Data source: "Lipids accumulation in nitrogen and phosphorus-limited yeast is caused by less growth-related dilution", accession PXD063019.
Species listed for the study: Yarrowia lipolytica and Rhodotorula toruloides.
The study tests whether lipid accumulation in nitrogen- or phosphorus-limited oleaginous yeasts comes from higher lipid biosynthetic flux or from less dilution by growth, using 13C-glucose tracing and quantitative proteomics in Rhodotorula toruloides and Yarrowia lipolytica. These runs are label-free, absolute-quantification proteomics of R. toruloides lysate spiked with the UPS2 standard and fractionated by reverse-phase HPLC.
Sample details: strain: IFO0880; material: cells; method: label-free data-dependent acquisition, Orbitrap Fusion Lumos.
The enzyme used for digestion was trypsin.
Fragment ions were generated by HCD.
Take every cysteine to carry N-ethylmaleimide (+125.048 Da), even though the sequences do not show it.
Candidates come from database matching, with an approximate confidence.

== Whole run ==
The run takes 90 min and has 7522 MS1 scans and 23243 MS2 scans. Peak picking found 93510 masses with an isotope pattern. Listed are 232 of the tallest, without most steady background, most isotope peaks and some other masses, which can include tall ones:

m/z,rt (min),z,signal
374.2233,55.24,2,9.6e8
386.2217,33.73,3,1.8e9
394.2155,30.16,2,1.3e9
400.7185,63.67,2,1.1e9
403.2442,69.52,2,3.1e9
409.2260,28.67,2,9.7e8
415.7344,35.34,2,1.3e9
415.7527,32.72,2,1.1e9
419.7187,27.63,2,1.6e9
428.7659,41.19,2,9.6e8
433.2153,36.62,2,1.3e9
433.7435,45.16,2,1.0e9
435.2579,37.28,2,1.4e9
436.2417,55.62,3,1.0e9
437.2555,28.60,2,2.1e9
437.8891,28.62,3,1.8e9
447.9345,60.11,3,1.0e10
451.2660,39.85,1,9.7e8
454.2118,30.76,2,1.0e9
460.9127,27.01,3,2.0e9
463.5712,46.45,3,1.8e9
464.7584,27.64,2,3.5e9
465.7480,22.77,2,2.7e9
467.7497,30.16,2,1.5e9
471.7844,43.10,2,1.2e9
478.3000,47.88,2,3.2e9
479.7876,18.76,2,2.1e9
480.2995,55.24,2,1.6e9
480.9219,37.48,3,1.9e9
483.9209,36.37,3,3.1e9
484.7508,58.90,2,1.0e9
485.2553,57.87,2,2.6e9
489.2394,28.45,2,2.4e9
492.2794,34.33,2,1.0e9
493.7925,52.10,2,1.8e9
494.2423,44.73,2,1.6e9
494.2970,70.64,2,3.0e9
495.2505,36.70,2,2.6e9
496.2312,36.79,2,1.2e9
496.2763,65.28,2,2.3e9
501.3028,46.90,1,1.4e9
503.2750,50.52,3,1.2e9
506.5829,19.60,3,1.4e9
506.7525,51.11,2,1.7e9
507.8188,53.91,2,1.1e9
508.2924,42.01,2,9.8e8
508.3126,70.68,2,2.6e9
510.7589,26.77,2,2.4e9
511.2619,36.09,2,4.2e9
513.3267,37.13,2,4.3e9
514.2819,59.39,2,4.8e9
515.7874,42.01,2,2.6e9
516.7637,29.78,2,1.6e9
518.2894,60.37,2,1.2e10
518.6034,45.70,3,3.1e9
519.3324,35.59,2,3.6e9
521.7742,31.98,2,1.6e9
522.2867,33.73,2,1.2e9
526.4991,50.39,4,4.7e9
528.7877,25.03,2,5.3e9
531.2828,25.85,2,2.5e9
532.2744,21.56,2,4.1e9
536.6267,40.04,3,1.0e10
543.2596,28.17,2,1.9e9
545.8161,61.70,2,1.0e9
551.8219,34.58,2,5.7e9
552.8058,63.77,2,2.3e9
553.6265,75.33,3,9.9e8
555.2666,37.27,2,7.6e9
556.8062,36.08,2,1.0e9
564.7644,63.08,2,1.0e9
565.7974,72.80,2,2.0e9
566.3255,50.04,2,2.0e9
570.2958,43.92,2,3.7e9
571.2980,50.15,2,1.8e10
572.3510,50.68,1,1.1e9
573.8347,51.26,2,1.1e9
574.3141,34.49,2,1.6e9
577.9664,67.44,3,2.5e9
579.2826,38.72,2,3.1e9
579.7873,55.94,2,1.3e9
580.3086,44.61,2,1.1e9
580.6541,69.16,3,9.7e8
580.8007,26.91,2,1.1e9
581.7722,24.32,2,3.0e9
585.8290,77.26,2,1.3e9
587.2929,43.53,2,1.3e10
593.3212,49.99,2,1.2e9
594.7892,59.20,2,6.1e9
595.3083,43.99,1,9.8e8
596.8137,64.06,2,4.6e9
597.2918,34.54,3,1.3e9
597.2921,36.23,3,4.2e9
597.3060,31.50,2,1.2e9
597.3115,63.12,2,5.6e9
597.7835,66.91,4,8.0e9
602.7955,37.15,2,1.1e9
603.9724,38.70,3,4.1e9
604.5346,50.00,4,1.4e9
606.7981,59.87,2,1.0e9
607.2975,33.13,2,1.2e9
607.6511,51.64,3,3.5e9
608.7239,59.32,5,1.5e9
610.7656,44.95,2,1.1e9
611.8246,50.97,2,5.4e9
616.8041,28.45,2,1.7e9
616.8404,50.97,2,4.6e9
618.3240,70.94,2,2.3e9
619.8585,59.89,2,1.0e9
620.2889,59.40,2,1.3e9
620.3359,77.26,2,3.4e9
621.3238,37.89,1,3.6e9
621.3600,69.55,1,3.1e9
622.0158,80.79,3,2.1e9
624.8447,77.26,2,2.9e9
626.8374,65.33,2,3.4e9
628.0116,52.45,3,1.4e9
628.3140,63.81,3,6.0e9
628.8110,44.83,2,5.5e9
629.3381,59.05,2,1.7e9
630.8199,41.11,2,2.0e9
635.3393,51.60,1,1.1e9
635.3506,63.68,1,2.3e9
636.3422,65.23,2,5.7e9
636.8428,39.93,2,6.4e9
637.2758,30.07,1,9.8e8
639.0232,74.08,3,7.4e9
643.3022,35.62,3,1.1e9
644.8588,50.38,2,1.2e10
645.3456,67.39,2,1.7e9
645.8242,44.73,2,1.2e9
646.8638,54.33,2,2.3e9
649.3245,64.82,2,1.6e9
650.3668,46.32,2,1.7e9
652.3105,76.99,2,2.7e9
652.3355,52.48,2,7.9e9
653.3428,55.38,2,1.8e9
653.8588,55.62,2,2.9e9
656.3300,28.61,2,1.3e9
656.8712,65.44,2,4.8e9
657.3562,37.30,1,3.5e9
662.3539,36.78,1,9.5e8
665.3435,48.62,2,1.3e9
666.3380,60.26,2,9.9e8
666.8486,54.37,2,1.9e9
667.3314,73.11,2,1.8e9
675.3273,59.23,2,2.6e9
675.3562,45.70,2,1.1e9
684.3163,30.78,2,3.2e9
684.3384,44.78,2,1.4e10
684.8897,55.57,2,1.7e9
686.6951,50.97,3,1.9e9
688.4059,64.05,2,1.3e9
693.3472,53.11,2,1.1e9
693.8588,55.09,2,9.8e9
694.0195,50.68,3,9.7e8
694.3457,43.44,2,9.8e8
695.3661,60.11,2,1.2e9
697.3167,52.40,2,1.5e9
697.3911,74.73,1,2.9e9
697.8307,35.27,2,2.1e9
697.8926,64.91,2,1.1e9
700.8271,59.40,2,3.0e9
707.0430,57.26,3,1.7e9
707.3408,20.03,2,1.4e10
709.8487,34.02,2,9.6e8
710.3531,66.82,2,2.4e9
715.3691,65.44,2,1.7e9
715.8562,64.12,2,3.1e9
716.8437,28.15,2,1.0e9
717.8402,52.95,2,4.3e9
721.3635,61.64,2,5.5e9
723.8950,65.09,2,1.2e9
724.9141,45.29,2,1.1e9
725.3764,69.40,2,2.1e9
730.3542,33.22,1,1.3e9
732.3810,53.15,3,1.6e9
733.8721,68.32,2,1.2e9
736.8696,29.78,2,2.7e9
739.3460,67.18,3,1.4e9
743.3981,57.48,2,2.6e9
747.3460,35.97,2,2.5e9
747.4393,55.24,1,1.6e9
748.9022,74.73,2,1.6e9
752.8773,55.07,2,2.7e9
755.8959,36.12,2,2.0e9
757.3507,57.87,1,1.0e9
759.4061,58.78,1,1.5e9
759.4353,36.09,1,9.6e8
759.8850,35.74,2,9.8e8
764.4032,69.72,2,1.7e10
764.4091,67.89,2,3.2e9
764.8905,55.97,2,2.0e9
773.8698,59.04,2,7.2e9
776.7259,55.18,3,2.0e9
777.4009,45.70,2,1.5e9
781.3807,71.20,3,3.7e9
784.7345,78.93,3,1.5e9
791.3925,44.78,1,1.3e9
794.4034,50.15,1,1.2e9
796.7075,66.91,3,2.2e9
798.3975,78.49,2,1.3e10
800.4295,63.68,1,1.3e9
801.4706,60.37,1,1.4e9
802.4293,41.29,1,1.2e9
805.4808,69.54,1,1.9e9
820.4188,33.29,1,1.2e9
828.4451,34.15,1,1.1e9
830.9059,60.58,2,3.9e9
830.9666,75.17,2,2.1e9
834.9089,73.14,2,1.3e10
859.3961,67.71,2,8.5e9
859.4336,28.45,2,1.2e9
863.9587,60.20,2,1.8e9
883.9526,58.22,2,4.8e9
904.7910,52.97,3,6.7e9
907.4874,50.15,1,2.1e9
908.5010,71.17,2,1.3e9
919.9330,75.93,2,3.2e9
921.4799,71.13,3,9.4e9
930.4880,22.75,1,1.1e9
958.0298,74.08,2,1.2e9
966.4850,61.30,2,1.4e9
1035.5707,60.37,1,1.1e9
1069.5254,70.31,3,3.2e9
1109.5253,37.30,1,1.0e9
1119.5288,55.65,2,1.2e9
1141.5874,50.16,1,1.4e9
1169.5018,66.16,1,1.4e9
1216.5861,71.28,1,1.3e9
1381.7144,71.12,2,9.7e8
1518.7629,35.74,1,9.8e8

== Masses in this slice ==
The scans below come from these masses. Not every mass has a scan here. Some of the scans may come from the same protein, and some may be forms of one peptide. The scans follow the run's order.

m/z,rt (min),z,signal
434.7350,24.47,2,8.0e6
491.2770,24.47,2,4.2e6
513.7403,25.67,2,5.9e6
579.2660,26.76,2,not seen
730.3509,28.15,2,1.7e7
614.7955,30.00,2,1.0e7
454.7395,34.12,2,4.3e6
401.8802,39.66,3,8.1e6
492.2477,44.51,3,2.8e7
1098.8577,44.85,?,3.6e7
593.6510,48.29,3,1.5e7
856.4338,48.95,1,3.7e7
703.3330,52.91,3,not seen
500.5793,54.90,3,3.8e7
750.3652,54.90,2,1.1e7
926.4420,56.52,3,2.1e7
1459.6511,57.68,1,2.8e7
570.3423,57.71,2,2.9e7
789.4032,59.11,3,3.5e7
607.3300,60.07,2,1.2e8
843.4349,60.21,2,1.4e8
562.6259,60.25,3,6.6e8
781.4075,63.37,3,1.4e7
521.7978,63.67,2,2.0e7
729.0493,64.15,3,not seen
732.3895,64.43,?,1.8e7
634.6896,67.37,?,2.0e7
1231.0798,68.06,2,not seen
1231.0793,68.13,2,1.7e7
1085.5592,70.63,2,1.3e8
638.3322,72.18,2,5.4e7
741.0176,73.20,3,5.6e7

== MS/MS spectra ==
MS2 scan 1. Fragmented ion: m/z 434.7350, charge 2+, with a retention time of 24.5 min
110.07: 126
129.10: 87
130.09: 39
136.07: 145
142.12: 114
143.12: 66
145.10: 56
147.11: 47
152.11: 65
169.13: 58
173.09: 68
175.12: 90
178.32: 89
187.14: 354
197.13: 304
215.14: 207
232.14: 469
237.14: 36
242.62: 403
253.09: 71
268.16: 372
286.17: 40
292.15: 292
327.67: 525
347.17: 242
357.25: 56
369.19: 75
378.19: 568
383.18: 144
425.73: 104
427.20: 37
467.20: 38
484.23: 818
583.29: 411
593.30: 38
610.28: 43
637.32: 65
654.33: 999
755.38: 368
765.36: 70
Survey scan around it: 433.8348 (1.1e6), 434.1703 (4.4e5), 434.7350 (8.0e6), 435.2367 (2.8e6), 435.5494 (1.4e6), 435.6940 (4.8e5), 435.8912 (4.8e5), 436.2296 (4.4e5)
Fragment annotation:
110.07,imm H
145.10,TA-28 internal
173.09,TA internal
175.12,y1
187.14,a2
197.13,b2-18
215.14,b2
232.14,y2
237.14,VH internal
242.62,y4^2+
253.09,HD internal
268.16,b3-18
286.17,b3
292.15,y5^2+
327.67,y6^2+
347.17,y3
369.19,y7-18^2+
378.19,y7^2+
425.73,prec-18^2+
467.20,y4-17
484.23,y4
583.29,y5
637.32,b6
654.33,y6
755.38,y7
Peptide: LTAVHDGR
Conf.: 99%

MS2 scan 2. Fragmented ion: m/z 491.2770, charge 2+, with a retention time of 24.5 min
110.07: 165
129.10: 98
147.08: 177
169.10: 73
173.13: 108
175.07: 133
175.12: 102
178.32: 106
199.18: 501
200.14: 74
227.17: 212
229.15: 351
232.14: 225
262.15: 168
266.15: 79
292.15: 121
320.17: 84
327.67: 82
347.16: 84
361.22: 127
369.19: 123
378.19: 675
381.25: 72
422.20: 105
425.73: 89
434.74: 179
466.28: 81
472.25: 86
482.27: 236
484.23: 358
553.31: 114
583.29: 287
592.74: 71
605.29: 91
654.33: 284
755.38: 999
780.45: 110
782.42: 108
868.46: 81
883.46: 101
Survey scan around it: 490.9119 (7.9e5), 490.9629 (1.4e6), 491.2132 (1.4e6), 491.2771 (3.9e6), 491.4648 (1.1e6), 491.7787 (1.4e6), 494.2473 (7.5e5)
Compared with scan 1, the neutral mass is about 113.08 Da heavier. The two peak together, so the shorter may have broken off the longer in the ion source. Shared peaks include scan 1's y3, y4, y5, y5^2+, y6, y6^2+, y7 and y7^2+.
Fragment annotation:
110.07,imm H
175.12,y1
199.18,a2
227.17,b2
232.14,y2
292.15,y5^2+
327.67,y6^2+
347.16,y3
369.19,y7-18^2+
378.19,y7^2+
381.25,b4-18
425.73,y8-18^2+
434.74,y8^2+
482.27,prec-18^2+
484.23,y4
583.29,y5
654.33,y6
755.38,y7
868.46,y8
Peptide: LLTAVHDGR
Conf.: 99%

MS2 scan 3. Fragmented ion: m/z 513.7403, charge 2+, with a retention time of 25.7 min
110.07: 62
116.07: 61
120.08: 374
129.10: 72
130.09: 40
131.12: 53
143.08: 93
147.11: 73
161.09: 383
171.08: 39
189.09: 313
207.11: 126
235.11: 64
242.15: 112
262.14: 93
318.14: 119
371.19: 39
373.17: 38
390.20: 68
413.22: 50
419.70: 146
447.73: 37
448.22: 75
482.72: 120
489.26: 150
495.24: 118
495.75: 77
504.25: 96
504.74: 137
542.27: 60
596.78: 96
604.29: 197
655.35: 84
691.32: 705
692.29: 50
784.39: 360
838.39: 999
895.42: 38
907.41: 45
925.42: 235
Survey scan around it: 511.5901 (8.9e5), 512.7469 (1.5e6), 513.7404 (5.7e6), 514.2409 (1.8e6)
Fragment annotation:
120.08,imm F
129.10,y1-18
130.09,y1-17
147.11,y1
161.09,a2
171.08,b2-18
189.09,b2
207.11,SF-28 internal
235.11,SF internal
262.14,y2
318.14,b3-18
373.17,y3-17
390.20,y3
419.70,y7^2+
489.26,y4
504.74,prec-18^2+
604.29,y5
691.32,y6
838.39,y7
907.41,y8-18
925.42,y8
Peptide: TSFSDVQDK
Conf.: 99%

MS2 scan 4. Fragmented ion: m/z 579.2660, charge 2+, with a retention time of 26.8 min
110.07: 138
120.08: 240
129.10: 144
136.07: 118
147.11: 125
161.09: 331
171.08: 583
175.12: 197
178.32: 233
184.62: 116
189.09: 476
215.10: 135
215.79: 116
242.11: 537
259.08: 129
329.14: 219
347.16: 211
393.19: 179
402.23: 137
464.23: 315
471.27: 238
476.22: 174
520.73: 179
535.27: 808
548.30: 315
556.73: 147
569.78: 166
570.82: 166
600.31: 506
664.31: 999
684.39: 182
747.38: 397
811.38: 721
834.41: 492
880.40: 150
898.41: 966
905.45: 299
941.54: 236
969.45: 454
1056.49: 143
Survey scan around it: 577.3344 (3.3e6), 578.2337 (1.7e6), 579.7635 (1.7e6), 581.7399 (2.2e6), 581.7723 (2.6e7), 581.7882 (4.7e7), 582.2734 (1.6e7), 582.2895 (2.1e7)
Fragment annotation:
120.08,imm F
161.09,a2
171.08,b2-18
175.12,y1
189.09,b2
242.11,b3-18
329.14,b4-18
347.16,b4
393.19,y3
464.23,y4
471.27,y5-64
476.22,b5-18
535.27,y5
600.31,y6-64
664.31,y6
747.38,y7-64
811.38,y7
834.41,y8-64
880.40,y8-18
898.41,y8
905.45,y9-64
969.45,y9
1056.49,y10
Peptide: TSASFEAAM(+15.99)AR
Conf.: 99%

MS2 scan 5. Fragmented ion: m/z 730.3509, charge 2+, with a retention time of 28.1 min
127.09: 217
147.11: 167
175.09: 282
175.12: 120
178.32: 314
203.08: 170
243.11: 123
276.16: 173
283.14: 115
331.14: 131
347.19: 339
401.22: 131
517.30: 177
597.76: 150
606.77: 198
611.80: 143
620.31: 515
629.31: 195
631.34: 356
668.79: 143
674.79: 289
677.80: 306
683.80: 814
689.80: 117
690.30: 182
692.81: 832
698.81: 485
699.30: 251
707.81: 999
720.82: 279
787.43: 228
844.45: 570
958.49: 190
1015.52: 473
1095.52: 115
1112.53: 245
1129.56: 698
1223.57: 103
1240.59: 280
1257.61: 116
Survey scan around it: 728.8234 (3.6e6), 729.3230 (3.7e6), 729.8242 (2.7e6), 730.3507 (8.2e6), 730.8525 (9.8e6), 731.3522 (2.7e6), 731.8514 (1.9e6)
Fragment annotation:
147.11,y1
175.09,a2
203.08,b2
243.11,QN internal
276.16,y2
331.14,b3
347.19,y3
517.30,y5
620.31,y13-18^2+
629.31,y13^2+
631.34,y6
787.43,y8
844.45,y9
958.49,y10
1015.52,y11
1112.53,y12-17
1129.56,y12
1240.59,y13-17
1257.61,y13
Peptide: AMQNGNGGVNGLAEK
Conf.: 99%

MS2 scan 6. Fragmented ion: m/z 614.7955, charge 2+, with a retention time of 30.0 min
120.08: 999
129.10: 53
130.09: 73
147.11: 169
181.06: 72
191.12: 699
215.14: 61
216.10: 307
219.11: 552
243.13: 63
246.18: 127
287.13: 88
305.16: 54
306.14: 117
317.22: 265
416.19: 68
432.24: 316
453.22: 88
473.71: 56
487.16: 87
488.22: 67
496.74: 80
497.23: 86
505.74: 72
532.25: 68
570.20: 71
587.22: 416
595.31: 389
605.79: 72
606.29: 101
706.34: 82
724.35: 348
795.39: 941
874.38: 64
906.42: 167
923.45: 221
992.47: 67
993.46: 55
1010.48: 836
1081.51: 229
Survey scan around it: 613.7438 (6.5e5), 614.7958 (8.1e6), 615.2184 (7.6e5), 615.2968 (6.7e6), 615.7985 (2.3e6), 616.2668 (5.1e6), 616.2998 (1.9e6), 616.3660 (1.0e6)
Fragment annotation:
120.08,imm F
129.10,y1-18
130.09,y1-17
147.11,y1
191.12,a2
216.10,SQ internal
219.11,b2
246.18,y2
287.13,ASQ internal
306.14,b3
317.22,y3
416.19,b4-18
432.24,y4
453.22,y8-18^2+
496.74,y9-18^2+
497.23,y9-17^2+
505.74,y9^2+
532.25,y10-18^2+
595.31,y5
605.79,prec-18^2+
606.29,prec-18^2+ isotope
706.34,y6-18
724.35,y6
795.39,y7
906.42,y8-17
923.45,y8
992.47,y9-18
1010.48,y9
1081.51,y10
Peptide: FASQAEYDAVK
Conf.: 99%

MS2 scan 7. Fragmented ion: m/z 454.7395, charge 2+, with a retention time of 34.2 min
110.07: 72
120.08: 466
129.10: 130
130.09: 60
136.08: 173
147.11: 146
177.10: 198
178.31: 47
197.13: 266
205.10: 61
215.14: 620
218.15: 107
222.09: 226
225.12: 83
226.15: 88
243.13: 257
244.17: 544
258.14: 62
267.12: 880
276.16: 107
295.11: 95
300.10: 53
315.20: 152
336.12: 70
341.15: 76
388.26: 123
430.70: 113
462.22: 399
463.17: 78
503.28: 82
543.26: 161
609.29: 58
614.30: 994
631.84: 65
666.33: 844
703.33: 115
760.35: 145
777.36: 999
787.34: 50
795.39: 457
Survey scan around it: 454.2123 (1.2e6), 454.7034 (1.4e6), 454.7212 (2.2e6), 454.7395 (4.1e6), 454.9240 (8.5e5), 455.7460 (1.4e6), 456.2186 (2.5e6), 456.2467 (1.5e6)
Fragment annotation:
129.10,y1-18
130.09,y1-17
136.08,imm Y
147.11,y1
215.14,a2
218.15,y2
225.12,b2-18
243.13,b2
336.12,YDG internal
388.26,y4
503.28,y5
795.39,y7
Peptide: IEYDGIAK
Conf.: 90%
Probable second peptide in the scan: MYACAPK (2+), giving y2 244.17, b2 295.11, y3 315.20, y4 543.26, y5 614.30, y6 777.36

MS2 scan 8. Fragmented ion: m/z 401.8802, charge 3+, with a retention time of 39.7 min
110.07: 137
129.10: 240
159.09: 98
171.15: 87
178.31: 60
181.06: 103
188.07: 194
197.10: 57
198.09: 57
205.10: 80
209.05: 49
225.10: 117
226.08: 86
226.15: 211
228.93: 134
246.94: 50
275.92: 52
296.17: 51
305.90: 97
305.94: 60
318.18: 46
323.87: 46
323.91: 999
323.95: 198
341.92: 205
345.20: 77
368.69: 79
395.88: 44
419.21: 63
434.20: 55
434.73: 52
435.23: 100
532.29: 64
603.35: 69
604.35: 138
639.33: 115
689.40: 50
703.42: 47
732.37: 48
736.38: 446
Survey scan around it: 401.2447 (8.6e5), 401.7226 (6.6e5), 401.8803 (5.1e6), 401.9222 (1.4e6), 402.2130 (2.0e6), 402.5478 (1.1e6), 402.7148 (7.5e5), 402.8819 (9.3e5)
Fragment annotation:
110.07,imm H
159.09,imm W
205.10,y1
225.10,b2-18
226.08,b2-17
318.18,y2
368.69,y6^2+
395.88,prec-18^3+
419.21,PPSH internal
434.73,b8-18^2+
532.29,PPSHL internal
639.33,y5
732.37,b7-17
736.38,y6
Peptide: QNPKPPSHLW
Conf.: 85%

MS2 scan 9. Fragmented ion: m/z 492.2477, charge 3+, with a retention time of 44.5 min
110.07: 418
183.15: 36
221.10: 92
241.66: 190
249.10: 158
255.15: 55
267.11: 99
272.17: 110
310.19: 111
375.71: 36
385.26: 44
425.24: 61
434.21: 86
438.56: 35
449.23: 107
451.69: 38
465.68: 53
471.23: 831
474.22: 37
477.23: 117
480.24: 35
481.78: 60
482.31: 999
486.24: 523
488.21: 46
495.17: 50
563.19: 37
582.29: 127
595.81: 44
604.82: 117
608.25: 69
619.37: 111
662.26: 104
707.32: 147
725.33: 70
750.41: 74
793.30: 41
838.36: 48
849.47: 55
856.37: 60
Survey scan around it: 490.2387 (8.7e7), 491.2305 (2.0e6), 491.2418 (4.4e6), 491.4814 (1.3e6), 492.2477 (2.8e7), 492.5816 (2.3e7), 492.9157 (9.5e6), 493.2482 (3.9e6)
Fragment annotation:
110.07,imm H
241.66,y4^2+
249.10,b2-18
255.15,y2-17
267.11,b2
272.17,y2
310.19,y5^2+
385.26,y3
482.31,y4
495.17,b3
608.25,b4
619.37,y5
707.32,b5
Peptide: EHCIVM(+15.99)HPLPR selected as M+2
Conf.: 85%
Could also be: EH(+15.99)CIVMHPLPR selected as M+2, probability 5%

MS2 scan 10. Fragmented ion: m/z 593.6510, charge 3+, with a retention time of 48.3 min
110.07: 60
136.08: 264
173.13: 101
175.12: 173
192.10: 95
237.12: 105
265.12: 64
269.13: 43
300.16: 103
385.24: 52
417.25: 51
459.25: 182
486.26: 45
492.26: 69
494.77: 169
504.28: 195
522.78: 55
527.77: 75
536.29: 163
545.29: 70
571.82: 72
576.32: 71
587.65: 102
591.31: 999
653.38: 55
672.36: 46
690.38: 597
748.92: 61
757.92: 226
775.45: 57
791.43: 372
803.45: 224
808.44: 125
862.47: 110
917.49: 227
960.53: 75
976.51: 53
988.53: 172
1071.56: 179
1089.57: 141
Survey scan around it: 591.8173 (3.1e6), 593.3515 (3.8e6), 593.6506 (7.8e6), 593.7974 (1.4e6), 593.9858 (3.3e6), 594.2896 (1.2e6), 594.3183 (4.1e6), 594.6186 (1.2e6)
Fragment annotation:
136.08,imm Y
175.12,y1
237.12,a2
265.12,b2
417.25,y3
459.25,b8^2+
486.26,b9-17^2+
492.26,b4
494.77,b9^2+
504.28,y4
536.29,b10-18^2+
545.29,b10^2+
587.65,prec-18^3+
591.31,y5
690.38,y6
748.92,y14-18^2+
757.92,y14^2+
775.45,a7
791.43,y7
803.45,b7
808.44,y15^2+
862.47,y8
917.49,b8
960.53,a9
976.51,y9
988.53,b9
1071.56,b10-18
1089.57,b10
Peptide: YTARPTLNATVSSLER
Conf.: 99%

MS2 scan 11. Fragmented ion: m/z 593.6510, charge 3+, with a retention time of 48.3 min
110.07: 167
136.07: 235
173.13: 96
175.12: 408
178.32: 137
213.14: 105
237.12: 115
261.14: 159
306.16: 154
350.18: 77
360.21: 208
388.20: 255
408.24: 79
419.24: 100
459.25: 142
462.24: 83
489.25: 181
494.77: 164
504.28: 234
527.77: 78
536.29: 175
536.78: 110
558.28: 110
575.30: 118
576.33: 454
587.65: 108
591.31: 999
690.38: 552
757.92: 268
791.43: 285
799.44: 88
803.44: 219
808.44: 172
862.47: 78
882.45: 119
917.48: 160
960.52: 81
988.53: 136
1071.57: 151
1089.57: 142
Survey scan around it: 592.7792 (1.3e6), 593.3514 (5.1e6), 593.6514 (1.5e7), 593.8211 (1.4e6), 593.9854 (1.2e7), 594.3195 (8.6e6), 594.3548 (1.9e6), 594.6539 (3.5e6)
The same precursor as scan 10 and at about the same time. Shared peaks include that scan's y1, y4, y5, y6, y7, y8, y14^2+ and y15^2+.
Fragment annotation:
136.07,imm Y
175.12,y1
237.12,a2
459.25,b8^2+
494.77,b9^2+
504.28,y4
536.29,b10-18^2+
536.78,b10-17^2+
587.65,prec-18^3+
591.31,y5
690.38,y6
757.92,y14^2+
791.43,y7
799.44,y15-18^2+
803.44,b7
808.44,y15^2+
862.47,y8
917.48,b8
960.52,a9
988.53,b9
1071.57,b10-18
1089.57,b10
Peptide: YTARPTLNATVSSLER
Conf.: 99%

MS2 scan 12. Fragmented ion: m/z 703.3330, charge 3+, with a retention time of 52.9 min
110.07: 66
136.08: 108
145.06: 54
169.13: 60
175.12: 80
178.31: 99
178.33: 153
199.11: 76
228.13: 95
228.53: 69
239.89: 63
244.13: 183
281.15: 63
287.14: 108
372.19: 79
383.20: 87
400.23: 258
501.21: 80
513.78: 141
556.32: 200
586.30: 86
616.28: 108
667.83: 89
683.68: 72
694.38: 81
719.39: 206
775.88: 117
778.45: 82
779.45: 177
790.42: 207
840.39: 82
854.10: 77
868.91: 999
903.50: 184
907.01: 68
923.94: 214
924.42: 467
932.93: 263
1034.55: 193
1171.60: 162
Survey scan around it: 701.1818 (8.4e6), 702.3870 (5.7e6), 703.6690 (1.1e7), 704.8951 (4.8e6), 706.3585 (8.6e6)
Fragment annotation:
110.07,imm H
136.08,imm Y
145.06,b2
175.12,y1
228.13,VQ internal
244.13,b3
372.19,b4
383.20,y3-17
400.23,y3
556.32,y5
586.30,y10^2+
667.83,y11^2+
719.39,y6
775.88,y13^2+
790.42,y7
840.39,y14^2+
868.91,y15^2+
903.50,y8
923.94,y16-18^2+
924.42,y16-17^2+
932.93,y16^2+
1034.55,y9
1171.60,y10
Peptide: SGVQGETDYHMLAYGVPQR
Conf.: 99%

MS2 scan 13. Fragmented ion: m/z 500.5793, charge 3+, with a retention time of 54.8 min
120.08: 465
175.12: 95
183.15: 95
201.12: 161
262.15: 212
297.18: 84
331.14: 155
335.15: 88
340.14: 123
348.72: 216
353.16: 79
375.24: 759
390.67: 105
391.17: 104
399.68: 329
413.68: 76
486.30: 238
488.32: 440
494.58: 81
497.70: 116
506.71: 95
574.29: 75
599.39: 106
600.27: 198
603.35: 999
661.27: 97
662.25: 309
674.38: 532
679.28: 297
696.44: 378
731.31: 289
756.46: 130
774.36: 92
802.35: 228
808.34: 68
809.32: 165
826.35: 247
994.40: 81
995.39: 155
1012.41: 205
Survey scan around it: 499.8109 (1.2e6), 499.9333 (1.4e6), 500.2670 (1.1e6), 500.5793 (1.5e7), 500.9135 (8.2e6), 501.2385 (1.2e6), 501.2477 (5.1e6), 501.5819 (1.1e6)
Fragment annotation:
120.08,imm F
175.12,y1
201.12,LS internal
262.15,y2
331.14,b6-18^2+
335.15,b3-18
340.14,b6^2+
353.16,b3
375.24,y3
413.68,b7^2+
488.32,y4
494.58,prec-18^3+
497.70,b9-18^2+
506.71,b9^2+
574.29,y10^2+
603.35,y5
661.27,b6-18
662.25,b6-17
674.38,y6
679.28,b6
808.34,b7-18
809.32,b7-17
826.35,b7
994.40,b9-18
995.39,b9-17
1012.41,b9
Peptide: QSHPNDFADILSR
Conf.: 99%
Probable second peptide in the scan: RVGDDGMAPLTLPR (3+), giving y4 486.30, y5 599.39, b6 600.27, y6 696.44, b7 731.31, b8 802.35

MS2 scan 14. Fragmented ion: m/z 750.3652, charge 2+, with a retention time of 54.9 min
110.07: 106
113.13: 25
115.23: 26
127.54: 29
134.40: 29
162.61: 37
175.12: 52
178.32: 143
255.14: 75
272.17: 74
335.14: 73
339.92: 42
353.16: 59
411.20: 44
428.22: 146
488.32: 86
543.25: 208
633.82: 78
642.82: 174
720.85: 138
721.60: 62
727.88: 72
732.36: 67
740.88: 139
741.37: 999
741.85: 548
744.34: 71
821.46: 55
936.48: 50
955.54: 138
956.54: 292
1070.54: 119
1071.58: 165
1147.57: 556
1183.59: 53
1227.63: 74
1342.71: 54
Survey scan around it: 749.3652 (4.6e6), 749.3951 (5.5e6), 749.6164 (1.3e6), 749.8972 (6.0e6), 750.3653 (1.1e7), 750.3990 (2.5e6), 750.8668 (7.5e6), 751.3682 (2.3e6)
Same neutral mass as scan 13, at another charge and at about the same time. Shared peaks include that scan's b3, y1 and y4.
Fragment annotation:
110.07,imm H
175.12,y1
335.14,b3-18
353.16,b3
488.32,y4
633.82,y11-18^2+
642.82,y11^2+
741.37,prec-18^2+
741.85,prec-17^2+
821.46,y7
936.48,y8
1147.57,y10
Peptide: QSHPNDFADILSR
Conf.: 99%

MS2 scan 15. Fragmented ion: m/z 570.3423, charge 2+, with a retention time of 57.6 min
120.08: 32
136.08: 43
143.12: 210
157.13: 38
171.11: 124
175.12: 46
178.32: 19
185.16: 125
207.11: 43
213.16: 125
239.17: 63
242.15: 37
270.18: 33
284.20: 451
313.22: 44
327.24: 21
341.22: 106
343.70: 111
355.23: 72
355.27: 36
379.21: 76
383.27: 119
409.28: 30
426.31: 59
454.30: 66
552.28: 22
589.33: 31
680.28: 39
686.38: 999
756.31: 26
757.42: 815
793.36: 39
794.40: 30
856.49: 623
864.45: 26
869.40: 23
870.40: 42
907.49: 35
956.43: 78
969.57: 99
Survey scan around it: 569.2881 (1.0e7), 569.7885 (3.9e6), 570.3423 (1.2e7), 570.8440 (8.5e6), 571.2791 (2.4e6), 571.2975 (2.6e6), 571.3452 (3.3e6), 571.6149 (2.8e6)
Fragment annotation:
143.12,a2
171.11,b2
175.12,y1
185.16,IV-28 internal
213.16,IV internal
284.20,b3
343.70,y6^2+
355.27,a4
379.21,y7^2+
383.27,b4
426.31,a5
454.30,b5
589.33,y5
686.38,y6
757.42,y7
856.49,y8
969.57,y9
Peptide: GIIVAPSEVVR
Conf.: 99%

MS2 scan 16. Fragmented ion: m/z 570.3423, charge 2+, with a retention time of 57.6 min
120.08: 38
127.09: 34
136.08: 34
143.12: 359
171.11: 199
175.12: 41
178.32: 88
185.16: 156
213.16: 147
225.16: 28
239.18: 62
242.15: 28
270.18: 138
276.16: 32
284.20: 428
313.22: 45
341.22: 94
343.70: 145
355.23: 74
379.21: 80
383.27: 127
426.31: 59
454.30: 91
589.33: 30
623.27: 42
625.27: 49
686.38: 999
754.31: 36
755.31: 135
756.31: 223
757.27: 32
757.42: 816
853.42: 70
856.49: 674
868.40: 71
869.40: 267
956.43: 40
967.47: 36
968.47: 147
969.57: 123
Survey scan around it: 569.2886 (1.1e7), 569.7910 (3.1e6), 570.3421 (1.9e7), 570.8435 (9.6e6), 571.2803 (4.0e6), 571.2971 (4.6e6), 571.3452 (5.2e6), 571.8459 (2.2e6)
The same precursor as scan 15 and at about the same time. The peaks in common include that scan's y1, y5, y6, y6^2+, y7, y7^2+, y8 and y9.
Fragment annotation:
143.12,a2
171.11,b2
175.12,y1
185.16,IV-28 internal
213.16,IV internal
284.20,b3
343.70,y6^2+
379.21,y7^2+
383.27,b4
426.31,a5
454.30,b5
589.33,y5
686.38,y6
757.42,y7
856.49,y8
969.57,y9
Peptide: GIIVAPSEVVR
Conf.: 99%

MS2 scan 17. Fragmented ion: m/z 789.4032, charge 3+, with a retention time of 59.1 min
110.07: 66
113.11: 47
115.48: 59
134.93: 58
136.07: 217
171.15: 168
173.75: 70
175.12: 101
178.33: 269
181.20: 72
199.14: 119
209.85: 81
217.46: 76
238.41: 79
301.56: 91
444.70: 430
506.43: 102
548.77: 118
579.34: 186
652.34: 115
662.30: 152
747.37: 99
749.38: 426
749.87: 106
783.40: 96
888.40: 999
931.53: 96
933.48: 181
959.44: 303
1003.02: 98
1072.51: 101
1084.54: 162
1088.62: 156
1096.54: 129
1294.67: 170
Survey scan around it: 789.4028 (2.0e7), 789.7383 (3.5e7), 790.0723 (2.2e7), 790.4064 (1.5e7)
Fragment annotation:
110.07,imm H
136.07,imm Y
171.15,a2
175.12,y1
199.14,b2
444.70,y8^2+
662.30,y6
783.40,prec-18^3+
888.40,y8
959.44,y9
1003.02,y19^2+
1072.51,y10
1084.54,y20^2+
1096.54,b21^2+
1294.67,b12
Peptide: VVYPINHGTLEAIAPEEEGATR
Conf.: 90%

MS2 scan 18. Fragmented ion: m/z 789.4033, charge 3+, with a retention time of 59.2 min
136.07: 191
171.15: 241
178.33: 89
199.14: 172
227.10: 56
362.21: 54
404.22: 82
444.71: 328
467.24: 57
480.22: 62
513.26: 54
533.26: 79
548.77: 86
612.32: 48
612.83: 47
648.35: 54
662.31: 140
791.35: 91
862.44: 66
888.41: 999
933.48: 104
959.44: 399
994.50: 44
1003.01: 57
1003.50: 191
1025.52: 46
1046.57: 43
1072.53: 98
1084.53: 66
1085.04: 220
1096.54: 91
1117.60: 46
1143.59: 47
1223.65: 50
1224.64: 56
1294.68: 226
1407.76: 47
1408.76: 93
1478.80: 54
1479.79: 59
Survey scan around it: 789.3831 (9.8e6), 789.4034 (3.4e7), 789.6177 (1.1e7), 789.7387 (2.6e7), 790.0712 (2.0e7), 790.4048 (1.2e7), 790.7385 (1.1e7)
The same precursor as scan 17 and at about the same time. The peaks in common include scan 17's b21^2+, y6, y8, y8^2+, y9, y10, y19^2+ and y20^2+.
Fragment annotation:
136.07,imm Y
171.15,a2
199.14,b2
227.10,PE internal
362.21,b3
404.22,y4
444.71,y8^2+
480.22,y9^2+
533.26,y5
612.32,b11^2+
662.31,y6
791.35,y7
888.41,y8
959.44,y9
994.50,y19-17^2+
1003.01,y19^2+
1072.53,y10
1084.53,y20^2+
1096.54,b21^2+
1223.65,b11
1224.64,b11 isotope
1294.68,b12
1407.76,b13
1478.80,b14
Peptide: VVYPINHGTLEAIAPEEEGATR
Conf.: 99%

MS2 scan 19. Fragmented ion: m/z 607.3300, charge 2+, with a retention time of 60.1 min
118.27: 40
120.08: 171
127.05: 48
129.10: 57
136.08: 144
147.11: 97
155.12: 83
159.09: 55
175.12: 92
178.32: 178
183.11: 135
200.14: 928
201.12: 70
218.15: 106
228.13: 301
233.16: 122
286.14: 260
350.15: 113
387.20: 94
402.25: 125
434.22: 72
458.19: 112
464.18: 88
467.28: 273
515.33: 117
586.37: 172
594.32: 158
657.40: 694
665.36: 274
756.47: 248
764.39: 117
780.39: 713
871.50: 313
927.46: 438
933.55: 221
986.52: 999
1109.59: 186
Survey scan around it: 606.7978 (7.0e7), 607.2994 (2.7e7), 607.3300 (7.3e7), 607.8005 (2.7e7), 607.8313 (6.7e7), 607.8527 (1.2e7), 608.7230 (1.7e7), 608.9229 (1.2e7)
Fragment annotation:
175.12,y1
200.14,a2
228.13,b2
402.25,y3
458.19,b4
515.33,y4
586.37,y5
657.40,y6
756.47,y7
871.50,y8
986.52,y9
Peptide: NLDDVAAIVQR
Conf.: 99%
Probable second peptide in the scan: GDLFDAYNVAK (2+), giving y1 147.11, y2 218.15, b3 286.14, y5 594.32, y6 665.36, y7 780.39, y8 927.46

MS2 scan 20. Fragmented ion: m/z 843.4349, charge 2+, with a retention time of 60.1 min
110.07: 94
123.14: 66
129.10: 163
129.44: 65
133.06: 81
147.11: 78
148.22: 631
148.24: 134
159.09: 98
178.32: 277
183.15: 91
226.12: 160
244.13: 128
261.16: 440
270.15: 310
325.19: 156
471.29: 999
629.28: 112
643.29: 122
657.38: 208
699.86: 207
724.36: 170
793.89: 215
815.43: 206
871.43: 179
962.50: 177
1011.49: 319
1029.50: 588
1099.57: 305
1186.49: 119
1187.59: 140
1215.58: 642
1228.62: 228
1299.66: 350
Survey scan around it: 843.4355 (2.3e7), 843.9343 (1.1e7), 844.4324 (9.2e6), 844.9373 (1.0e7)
Fragment annotation:
110.07,imm H
129.10,y1-18
147.11,y1
159.09,imm W
244.13,y2-17
261.16,y2
270.15,b3-18
325.19,PLN internal
471.29,y4
657.38,y5
699.86,y12^2+
724.36,b7
793.89,y14^2+
815.43,y7
871.43,b8
962.50,y8
1011.49,b10-18
1029.50,b10
1099.57,y9
1187.59,a11
1215.58,b11
1228.62,y10
1299.66,y11
Peptide: VSTVAEHFSAWPLNK
Conf.: 99%

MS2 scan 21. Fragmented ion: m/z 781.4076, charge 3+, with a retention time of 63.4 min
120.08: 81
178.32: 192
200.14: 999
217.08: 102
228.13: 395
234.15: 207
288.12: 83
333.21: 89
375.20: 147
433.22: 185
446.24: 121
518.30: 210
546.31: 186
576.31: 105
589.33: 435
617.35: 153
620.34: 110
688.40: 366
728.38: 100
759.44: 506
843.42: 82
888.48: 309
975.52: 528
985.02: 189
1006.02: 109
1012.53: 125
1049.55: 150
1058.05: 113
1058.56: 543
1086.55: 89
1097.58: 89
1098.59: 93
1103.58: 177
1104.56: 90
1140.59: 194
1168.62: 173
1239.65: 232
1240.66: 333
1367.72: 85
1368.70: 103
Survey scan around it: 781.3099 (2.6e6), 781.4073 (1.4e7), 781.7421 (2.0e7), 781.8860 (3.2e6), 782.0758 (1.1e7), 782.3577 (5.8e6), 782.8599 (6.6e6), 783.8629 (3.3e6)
Fragment annotation:
120.08,imm F
200.14,a2
217.08,SE internal
228.13,b2
234.15,y2
288.12,SEA internal
333.21,y3
375.20,b3
446.24,b4
518.30,y5
589.33,y6
620.34,b13^2+
688.40,y7
759.44,y8
888.48,y9
975.52,y10
1058.05,y22^2+
1086.55,y11-17
1097.58,b11
1098.59,b11 isotope
1103.58,y11
1168.62,b12
1239.65,b13
1240.66,b13 isotope
1367.72,b14
Peptide: NIFAIVHGSGTAAQSEAVANAVSK
Conf.: 99%

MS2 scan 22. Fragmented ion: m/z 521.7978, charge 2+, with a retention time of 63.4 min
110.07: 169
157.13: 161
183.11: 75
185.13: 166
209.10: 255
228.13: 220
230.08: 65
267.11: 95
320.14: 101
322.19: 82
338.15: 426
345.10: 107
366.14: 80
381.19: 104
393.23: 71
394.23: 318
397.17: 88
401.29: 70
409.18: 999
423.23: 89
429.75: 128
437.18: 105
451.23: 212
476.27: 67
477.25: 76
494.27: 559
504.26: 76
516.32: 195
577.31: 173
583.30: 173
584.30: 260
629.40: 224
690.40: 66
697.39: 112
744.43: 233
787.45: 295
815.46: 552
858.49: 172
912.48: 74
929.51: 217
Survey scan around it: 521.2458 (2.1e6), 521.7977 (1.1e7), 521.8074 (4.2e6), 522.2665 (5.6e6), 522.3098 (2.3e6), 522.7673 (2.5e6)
Fragment annotation:
228.13,b2
397.17,b4-17
401.29,y3
516.32,y4
629.40,y5
744.43,y6
815.46,y7
912.48,y8-17
929.51,y8
Peptide: LNADIDLLR
Conf.: 99%

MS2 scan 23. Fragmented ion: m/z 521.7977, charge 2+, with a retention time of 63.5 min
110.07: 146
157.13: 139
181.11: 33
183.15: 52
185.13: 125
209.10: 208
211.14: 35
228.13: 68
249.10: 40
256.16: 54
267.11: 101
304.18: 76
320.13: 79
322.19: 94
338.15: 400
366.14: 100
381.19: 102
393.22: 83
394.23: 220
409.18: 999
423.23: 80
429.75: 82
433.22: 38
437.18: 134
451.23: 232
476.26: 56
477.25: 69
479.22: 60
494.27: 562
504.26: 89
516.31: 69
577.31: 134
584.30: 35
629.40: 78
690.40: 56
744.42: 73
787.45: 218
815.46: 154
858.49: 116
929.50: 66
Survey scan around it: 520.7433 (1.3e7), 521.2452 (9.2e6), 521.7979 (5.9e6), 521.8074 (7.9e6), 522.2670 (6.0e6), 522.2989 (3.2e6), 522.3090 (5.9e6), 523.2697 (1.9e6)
Same precursor as scan 22 and at about the same time. Shared peaks include that scan's b2, y4, y5, y6, y7 and y8.
Fragment annotation:
228.13,b2
516.31,y4
629.40,y5
744.42,y6
815.46,y7
929.50,y8
Peptide: LNADIDLLR
Conf.: 90%

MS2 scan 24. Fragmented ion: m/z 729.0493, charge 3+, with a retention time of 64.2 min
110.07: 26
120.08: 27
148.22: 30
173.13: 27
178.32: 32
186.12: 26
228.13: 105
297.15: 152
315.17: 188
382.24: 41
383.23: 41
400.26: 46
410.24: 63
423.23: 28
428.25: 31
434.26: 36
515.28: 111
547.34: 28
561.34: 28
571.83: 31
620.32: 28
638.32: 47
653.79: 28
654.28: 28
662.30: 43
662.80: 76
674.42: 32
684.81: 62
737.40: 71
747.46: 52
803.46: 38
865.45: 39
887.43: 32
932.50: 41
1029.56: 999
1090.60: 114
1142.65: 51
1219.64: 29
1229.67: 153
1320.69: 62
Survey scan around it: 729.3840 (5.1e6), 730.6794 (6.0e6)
Fragment annotation:
110.07,imm H
423.23,b4
434.26,y4
547.34,y5
620.32,b6-18
638.32,b6
737.40,b7
747.46,y7
865.45,b8
1090.60,y10
1219.64,y11
1320.69,y12
Peptide: SVHVTNVQTEN(+0.98)DISLISLSK
Conf.: 85%

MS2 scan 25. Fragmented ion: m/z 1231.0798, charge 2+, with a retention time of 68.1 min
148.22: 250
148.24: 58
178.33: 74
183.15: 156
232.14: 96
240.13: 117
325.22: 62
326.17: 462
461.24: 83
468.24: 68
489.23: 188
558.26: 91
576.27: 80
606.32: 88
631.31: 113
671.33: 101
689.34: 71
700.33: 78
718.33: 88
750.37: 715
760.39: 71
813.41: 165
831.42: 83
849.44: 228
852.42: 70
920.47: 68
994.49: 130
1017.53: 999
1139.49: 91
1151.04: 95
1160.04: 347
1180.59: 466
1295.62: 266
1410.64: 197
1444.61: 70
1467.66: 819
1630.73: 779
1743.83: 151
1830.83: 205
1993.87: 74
Fragment annotation:
232.14,y2
240.13,b3
326.17,PID internal
468.24,b5
489.23,PIDY internal
606.32,y6
631.31,b6
689.34,PIDYSI internal
700.33,b7-18
718.33,b7
750.37,y8
813.41,b8-18
831.42,b8
849.44,y9
920.47,y10
994.49,b9
1017.53,y11
1151.04,y22-18^2+
1160.04,y22^2+
1180.59,y12
1295.62,y13
1410.64,y14
1444.61,b13
1467.66,y15
1630.73,y16
1743.83,y17
1830.83,y18
Peptide: AAPIDYSIYGDDYPAVGSSSSLGR
Conf.: 99%

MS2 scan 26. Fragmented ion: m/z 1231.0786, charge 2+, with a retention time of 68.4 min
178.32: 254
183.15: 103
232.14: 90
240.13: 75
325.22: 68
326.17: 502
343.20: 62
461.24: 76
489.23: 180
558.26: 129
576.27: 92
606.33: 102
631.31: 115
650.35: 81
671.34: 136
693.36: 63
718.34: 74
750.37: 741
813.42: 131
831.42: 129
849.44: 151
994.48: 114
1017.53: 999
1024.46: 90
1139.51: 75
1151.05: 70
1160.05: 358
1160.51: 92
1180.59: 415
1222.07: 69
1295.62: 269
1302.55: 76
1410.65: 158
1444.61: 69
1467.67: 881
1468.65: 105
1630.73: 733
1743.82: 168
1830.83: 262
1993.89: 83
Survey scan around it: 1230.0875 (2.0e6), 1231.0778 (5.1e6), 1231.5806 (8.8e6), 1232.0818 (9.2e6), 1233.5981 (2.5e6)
Same precursor as scan 25 and at about the same time. The peaks in common include scan 25's y12, y13, y14, y15, y16, y17, y18 and y22^2+.
Fragment annotation:
232.14,y2
240.13,b3
326.17,PID internal
489.23,PIDY internal
576.27,PIDYS internal
606.33,y6
631.31,b6
693.36,y7
718.34,b7
750.37,y8
813.42,b8-18
831.42,b8
849.44,y9
994.48,b9
1017.53,y11
1151.05,y22-18^2+
1160.05,y22^2+
1180.59,y12
1222.07,prec-18^2+
1295.62,y13
1410.65,y14
1444.61,b13
1467.67,y15
1630.73,y16
1743.82,y17
1830.83,y18
1993.89,y19
Peptide: AAPIDYSIYGDDYPAVGSSSSLGR
Conf.: 99%

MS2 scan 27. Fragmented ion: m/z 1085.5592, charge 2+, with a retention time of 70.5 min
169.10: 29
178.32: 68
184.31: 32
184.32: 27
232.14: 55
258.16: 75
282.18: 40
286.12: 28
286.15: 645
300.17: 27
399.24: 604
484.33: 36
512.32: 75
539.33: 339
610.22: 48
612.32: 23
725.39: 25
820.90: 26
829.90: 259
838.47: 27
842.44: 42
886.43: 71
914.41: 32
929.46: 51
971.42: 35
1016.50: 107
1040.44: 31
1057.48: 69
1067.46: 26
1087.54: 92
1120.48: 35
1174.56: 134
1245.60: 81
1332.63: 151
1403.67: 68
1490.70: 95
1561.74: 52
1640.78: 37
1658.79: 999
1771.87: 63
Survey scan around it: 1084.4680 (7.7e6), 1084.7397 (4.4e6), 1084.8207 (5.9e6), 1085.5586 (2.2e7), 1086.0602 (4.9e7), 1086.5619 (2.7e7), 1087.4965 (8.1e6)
Fragment annotation:
169.10,PA internal
232.14,y2
258.16,a2
282.18,IPA internal
286.15,b2
300.17,WI internal
399.24,b3
484.33,a4
512.32,b4
539.33,y5
820.90,y18-18^2+
829.90,y18^2+
838.47,b8
842.44,y8
886.43,y19^2+
929.46,y9
1016.50,y10
1087.54,y11
1174.56,y12
1245.60,y13
1332.63,y14
1403.67,y15
1490.70,y16
1561.74,y17
1640.78,y18-18
1658.79,y18
1771.87,y19
Peptide: VWIIPASASASASSSSEPPIGR
Conf.: 99%

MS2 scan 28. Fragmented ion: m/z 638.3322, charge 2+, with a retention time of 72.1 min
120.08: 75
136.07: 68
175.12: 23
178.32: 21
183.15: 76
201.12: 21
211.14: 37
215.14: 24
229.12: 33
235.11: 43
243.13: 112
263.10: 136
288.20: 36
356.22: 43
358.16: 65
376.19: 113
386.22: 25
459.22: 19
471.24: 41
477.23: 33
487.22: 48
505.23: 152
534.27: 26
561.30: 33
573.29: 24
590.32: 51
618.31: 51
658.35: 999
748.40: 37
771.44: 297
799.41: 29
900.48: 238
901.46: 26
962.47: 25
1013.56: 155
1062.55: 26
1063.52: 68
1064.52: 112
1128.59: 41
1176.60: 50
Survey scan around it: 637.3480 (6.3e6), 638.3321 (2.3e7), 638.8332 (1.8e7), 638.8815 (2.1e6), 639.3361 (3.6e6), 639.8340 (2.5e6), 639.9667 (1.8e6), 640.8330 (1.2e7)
Fragment annotation:
120.08,imm F
175.12,y1
183.15,LP-28 internal
201.12,DL-28 internal
211.14,LP internal
215.14,LE-28 internal
229.12,DL internal
235.11,a2
243.13,LE internal
263.10,b2
288.20,y2
356.22,LEL internal
358.16,DLE internal
376.19,b3
386.22,y7^2+
471.24,DLEL internal
477.23,a4
487.22,b4-18
505.23,b4
561.30,y5
590.32,a5
618.31,b5
658.35,y6
771.44,y7
900.48,y8
1013.56,y9
1128.59,y10
Peptide: FDLELPSGEIR
Conf.: 99%

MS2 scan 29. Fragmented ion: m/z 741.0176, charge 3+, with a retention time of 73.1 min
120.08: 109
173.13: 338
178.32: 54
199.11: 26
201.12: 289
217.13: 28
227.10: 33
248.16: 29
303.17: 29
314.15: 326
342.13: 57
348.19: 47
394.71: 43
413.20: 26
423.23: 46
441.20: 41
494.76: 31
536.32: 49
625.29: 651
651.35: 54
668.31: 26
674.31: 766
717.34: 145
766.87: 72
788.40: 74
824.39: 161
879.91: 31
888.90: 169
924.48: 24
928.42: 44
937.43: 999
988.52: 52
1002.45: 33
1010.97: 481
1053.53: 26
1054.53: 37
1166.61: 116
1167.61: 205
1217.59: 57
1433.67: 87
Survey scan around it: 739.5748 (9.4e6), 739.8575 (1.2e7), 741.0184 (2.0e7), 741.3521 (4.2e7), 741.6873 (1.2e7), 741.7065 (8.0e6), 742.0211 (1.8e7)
Fragment annotation:
120.08,imm F
173.13,a2
199.11,PE-28 internal
201.12,b2
227.10,PE internal
342.13,PED internal
348.19,b3
394.71,y6^2+
423.23,y3
441.20,PEDV internal
494.76,y8^2+
536.32,y4
625.29,y16^3+
651.35,y5
674.31,y17^3+
717.34,y12^2+
766.87,y13^2+
788.40,y6
824.39,y14^2+
879.91,y15-18^2+
888.90,y15^2+
928.42,y16-18^2+
937.43,y16^2+
988.52,y8
1002.45,y17-17^2+
1010.97,y17^2+
1217.59,y10
Peptide: TVFPEDVSENDSLHDIFTR
Conf.: 99%

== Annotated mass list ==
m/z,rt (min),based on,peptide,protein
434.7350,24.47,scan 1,LTAVHDGR,Ammonium-dependent carbamoyl phosphate synthetase (A0A2T0A411)
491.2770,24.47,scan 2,LLTAVHDGR,Ammonium-dependent carbamoyl phosphate synthetase (A0A2T0A411)
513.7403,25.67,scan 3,TSFSDVQDK,Phosducin domain-containing protein (A0A0K3C942)
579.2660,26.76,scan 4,TSASFEAAM(+15.99)AR,Ammonium-dependent carbamoyl phosphate synthetase (A0A2T0A411)
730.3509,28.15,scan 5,AMQNGNGGVNGLAEK,Phosducin domain-containing protein (A0A0K3C942)
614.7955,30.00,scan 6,FASQAEYDAVK,Ammonium-dependent carbamoyl phosphate synthetase (A0A2T0A411)
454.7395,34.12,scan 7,IEYDGIAK,BY PROTMAP: gi|647397946|emb|CDR41404.1| RHTO0S06e01530g1_1 [Rhodosporidium toruloides] (A0A0K3C846)
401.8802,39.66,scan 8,QNPKPPSHLW,Ribosomal protein S9/S16-domain containing protein (A0A0K3C8M3)
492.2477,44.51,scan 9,EHCIVM(+15.99)HPLPR selected as M+2 (site uncertain),Ammonium-dependent carbamoyl phosphate synthetase (A0A2T0A411)
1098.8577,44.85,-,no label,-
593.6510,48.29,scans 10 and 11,YTARPTLNATVSSLER,Ribosomal protein S9/S16-domain containing protein (A0A0K3C8M3)
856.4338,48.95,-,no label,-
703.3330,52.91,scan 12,SGVQGETDYHMLAYGVPQR,Chromatin modification-related protein (A0A0K3CPL6)
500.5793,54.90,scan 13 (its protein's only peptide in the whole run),QSHPNDFADILSR,"BY PROTMAP: gi|342320347|gb|EGU12288.1| putative Hydrolase, TatD family protein [Rhodotorula glutinis ATCC 204091] (A0A0K3CRB0) (rests on one peptide)"
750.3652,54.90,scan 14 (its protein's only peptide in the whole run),QSHPNDFADILSR,"BY PROTMAP: gi|342320347|gb|EGU12288.1| putative Hydrolase, TatD family protein [Rhodotorula glutinis ATCC 204091] (A0A0K3CRB0) (rests on one peptide)"
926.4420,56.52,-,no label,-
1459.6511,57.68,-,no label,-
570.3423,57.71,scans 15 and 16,GIIVAPSEVVR,Phosducin domain-containing protein (A0A0K3C942)
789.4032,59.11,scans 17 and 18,VVYPINHGTLEAIAPEEEGATR,Phosducin domain-containing protein (A0A0K3C942)
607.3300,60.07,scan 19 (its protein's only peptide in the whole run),NLDDVAAIVQR,DASH complex subunit DAD3 (A0A061BDL7) (rests on one peptide)
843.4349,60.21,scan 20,VSTVAEHFSAWPLNK,Ammonium-dependent carbamoyl phosphate synthetase (A0A2T0A411)
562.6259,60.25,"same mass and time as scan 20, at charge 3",VSTVAEHFSAWPLNK,Ammonium-dependent carbamoyl phosphate synthetase (A0A2T0A411)
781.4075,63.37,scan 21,NIFAIVHGSGTAAQSEAVANAVSK,Ribosomal protein S9/S16-domain containing protein (A0A0K3C8M3)
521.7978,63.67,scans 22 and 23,LNADIDLLR,BY PROTMAP: gi|647397946|emb|CDR41404.1| RHTO0S06e01530g1_1 [Rhodosporidium toruloides] (A0A0K3C846)
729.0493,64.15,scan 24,SVHVTNVQTEN(+0.98)DISLISLSK,Ammonium-dependent carbamoyl phosphate synthetase (A0A2T0A411)
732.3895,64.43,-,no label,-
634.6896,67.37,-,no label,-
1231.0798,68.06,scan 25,AAPIDYSIYGDDYPAVGSSSSLGR,Chromatin modification-related protein (A0A0K3CPL6)
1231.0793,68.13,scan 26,AAPIDYSIYGDDYPAVGSSSSLGR,Chromatin modification-related protein (A0A0K3CPL6)
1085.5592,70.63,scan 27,VWIIPASASASASSSSEPPIGR,Ribosomal protein S9/S16-domain containing protein (A0A0K3C8M3)
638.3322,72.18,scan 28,FDLELPSGEIR,Phosducin domain-containing protein (A0A0K3C942)
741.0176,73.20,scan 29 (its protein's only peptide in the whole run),TVFPEDVSENDSLHDIFTR,BY PROTMAP: gi|342321207|gb|EGU13142.1| Mitochondrial outer membrane protein IML2 [Rhodotorula glutinis ATCC 204091] (A0A0K3CM87) (rests on one peptide)

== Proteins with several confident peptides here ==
- Scans 1, 2, 4, 6, 9, 20 and 24: 7 peptides of Ammonium-dependent carbamoyl phosphate synthetase (AAT19DRAFT_16681, A0A2T0A411). These scans cover residues 1614-1628, 1652-1671, 1748-1756, 2002-2012, 2178-2188 and 2203-2213 of its 2253 residues.
- Scans 3, 5, 15, 16, 17, 18 and 28: 5 peptides of Phosducin domain-containing protein (FGENESH: predicted gene_3.556, A0A0K3C942). These scans cover residues 93-107, 249-259, 597-618, 1326-1336 and 1532-1540 of its 1559 residues.
- Scans 7, 22 and 23: 2 peptides of BY PROTMAP: gi|647397946|emb|CDR41404.1| RHTO0S06e01530g1_1 [Rhodosporidium toruloides] (FGENESH: predicted gene_2.63, A0A0K3C846). These scans cover residues 112-119 and 137-145 of its 271 residues.
- Scans 8, 10, 11, 21 and 27: 4 peptides of Ribosomal protein S9/S16-domain containing protein (FGENESH: predicted gene_3.396, A0A0K3C8M3). These scans cover residues 48-73, 262-283 and 318-341 of its 399 residues.
- Scans 12, 25 and 26: 2 peptides of Chromatin modification-related protein (FGENESH: predicted gene_14.53, A0A0K3CPL6). These scans cover residues 215-238 and 346-364 of its 502 residues.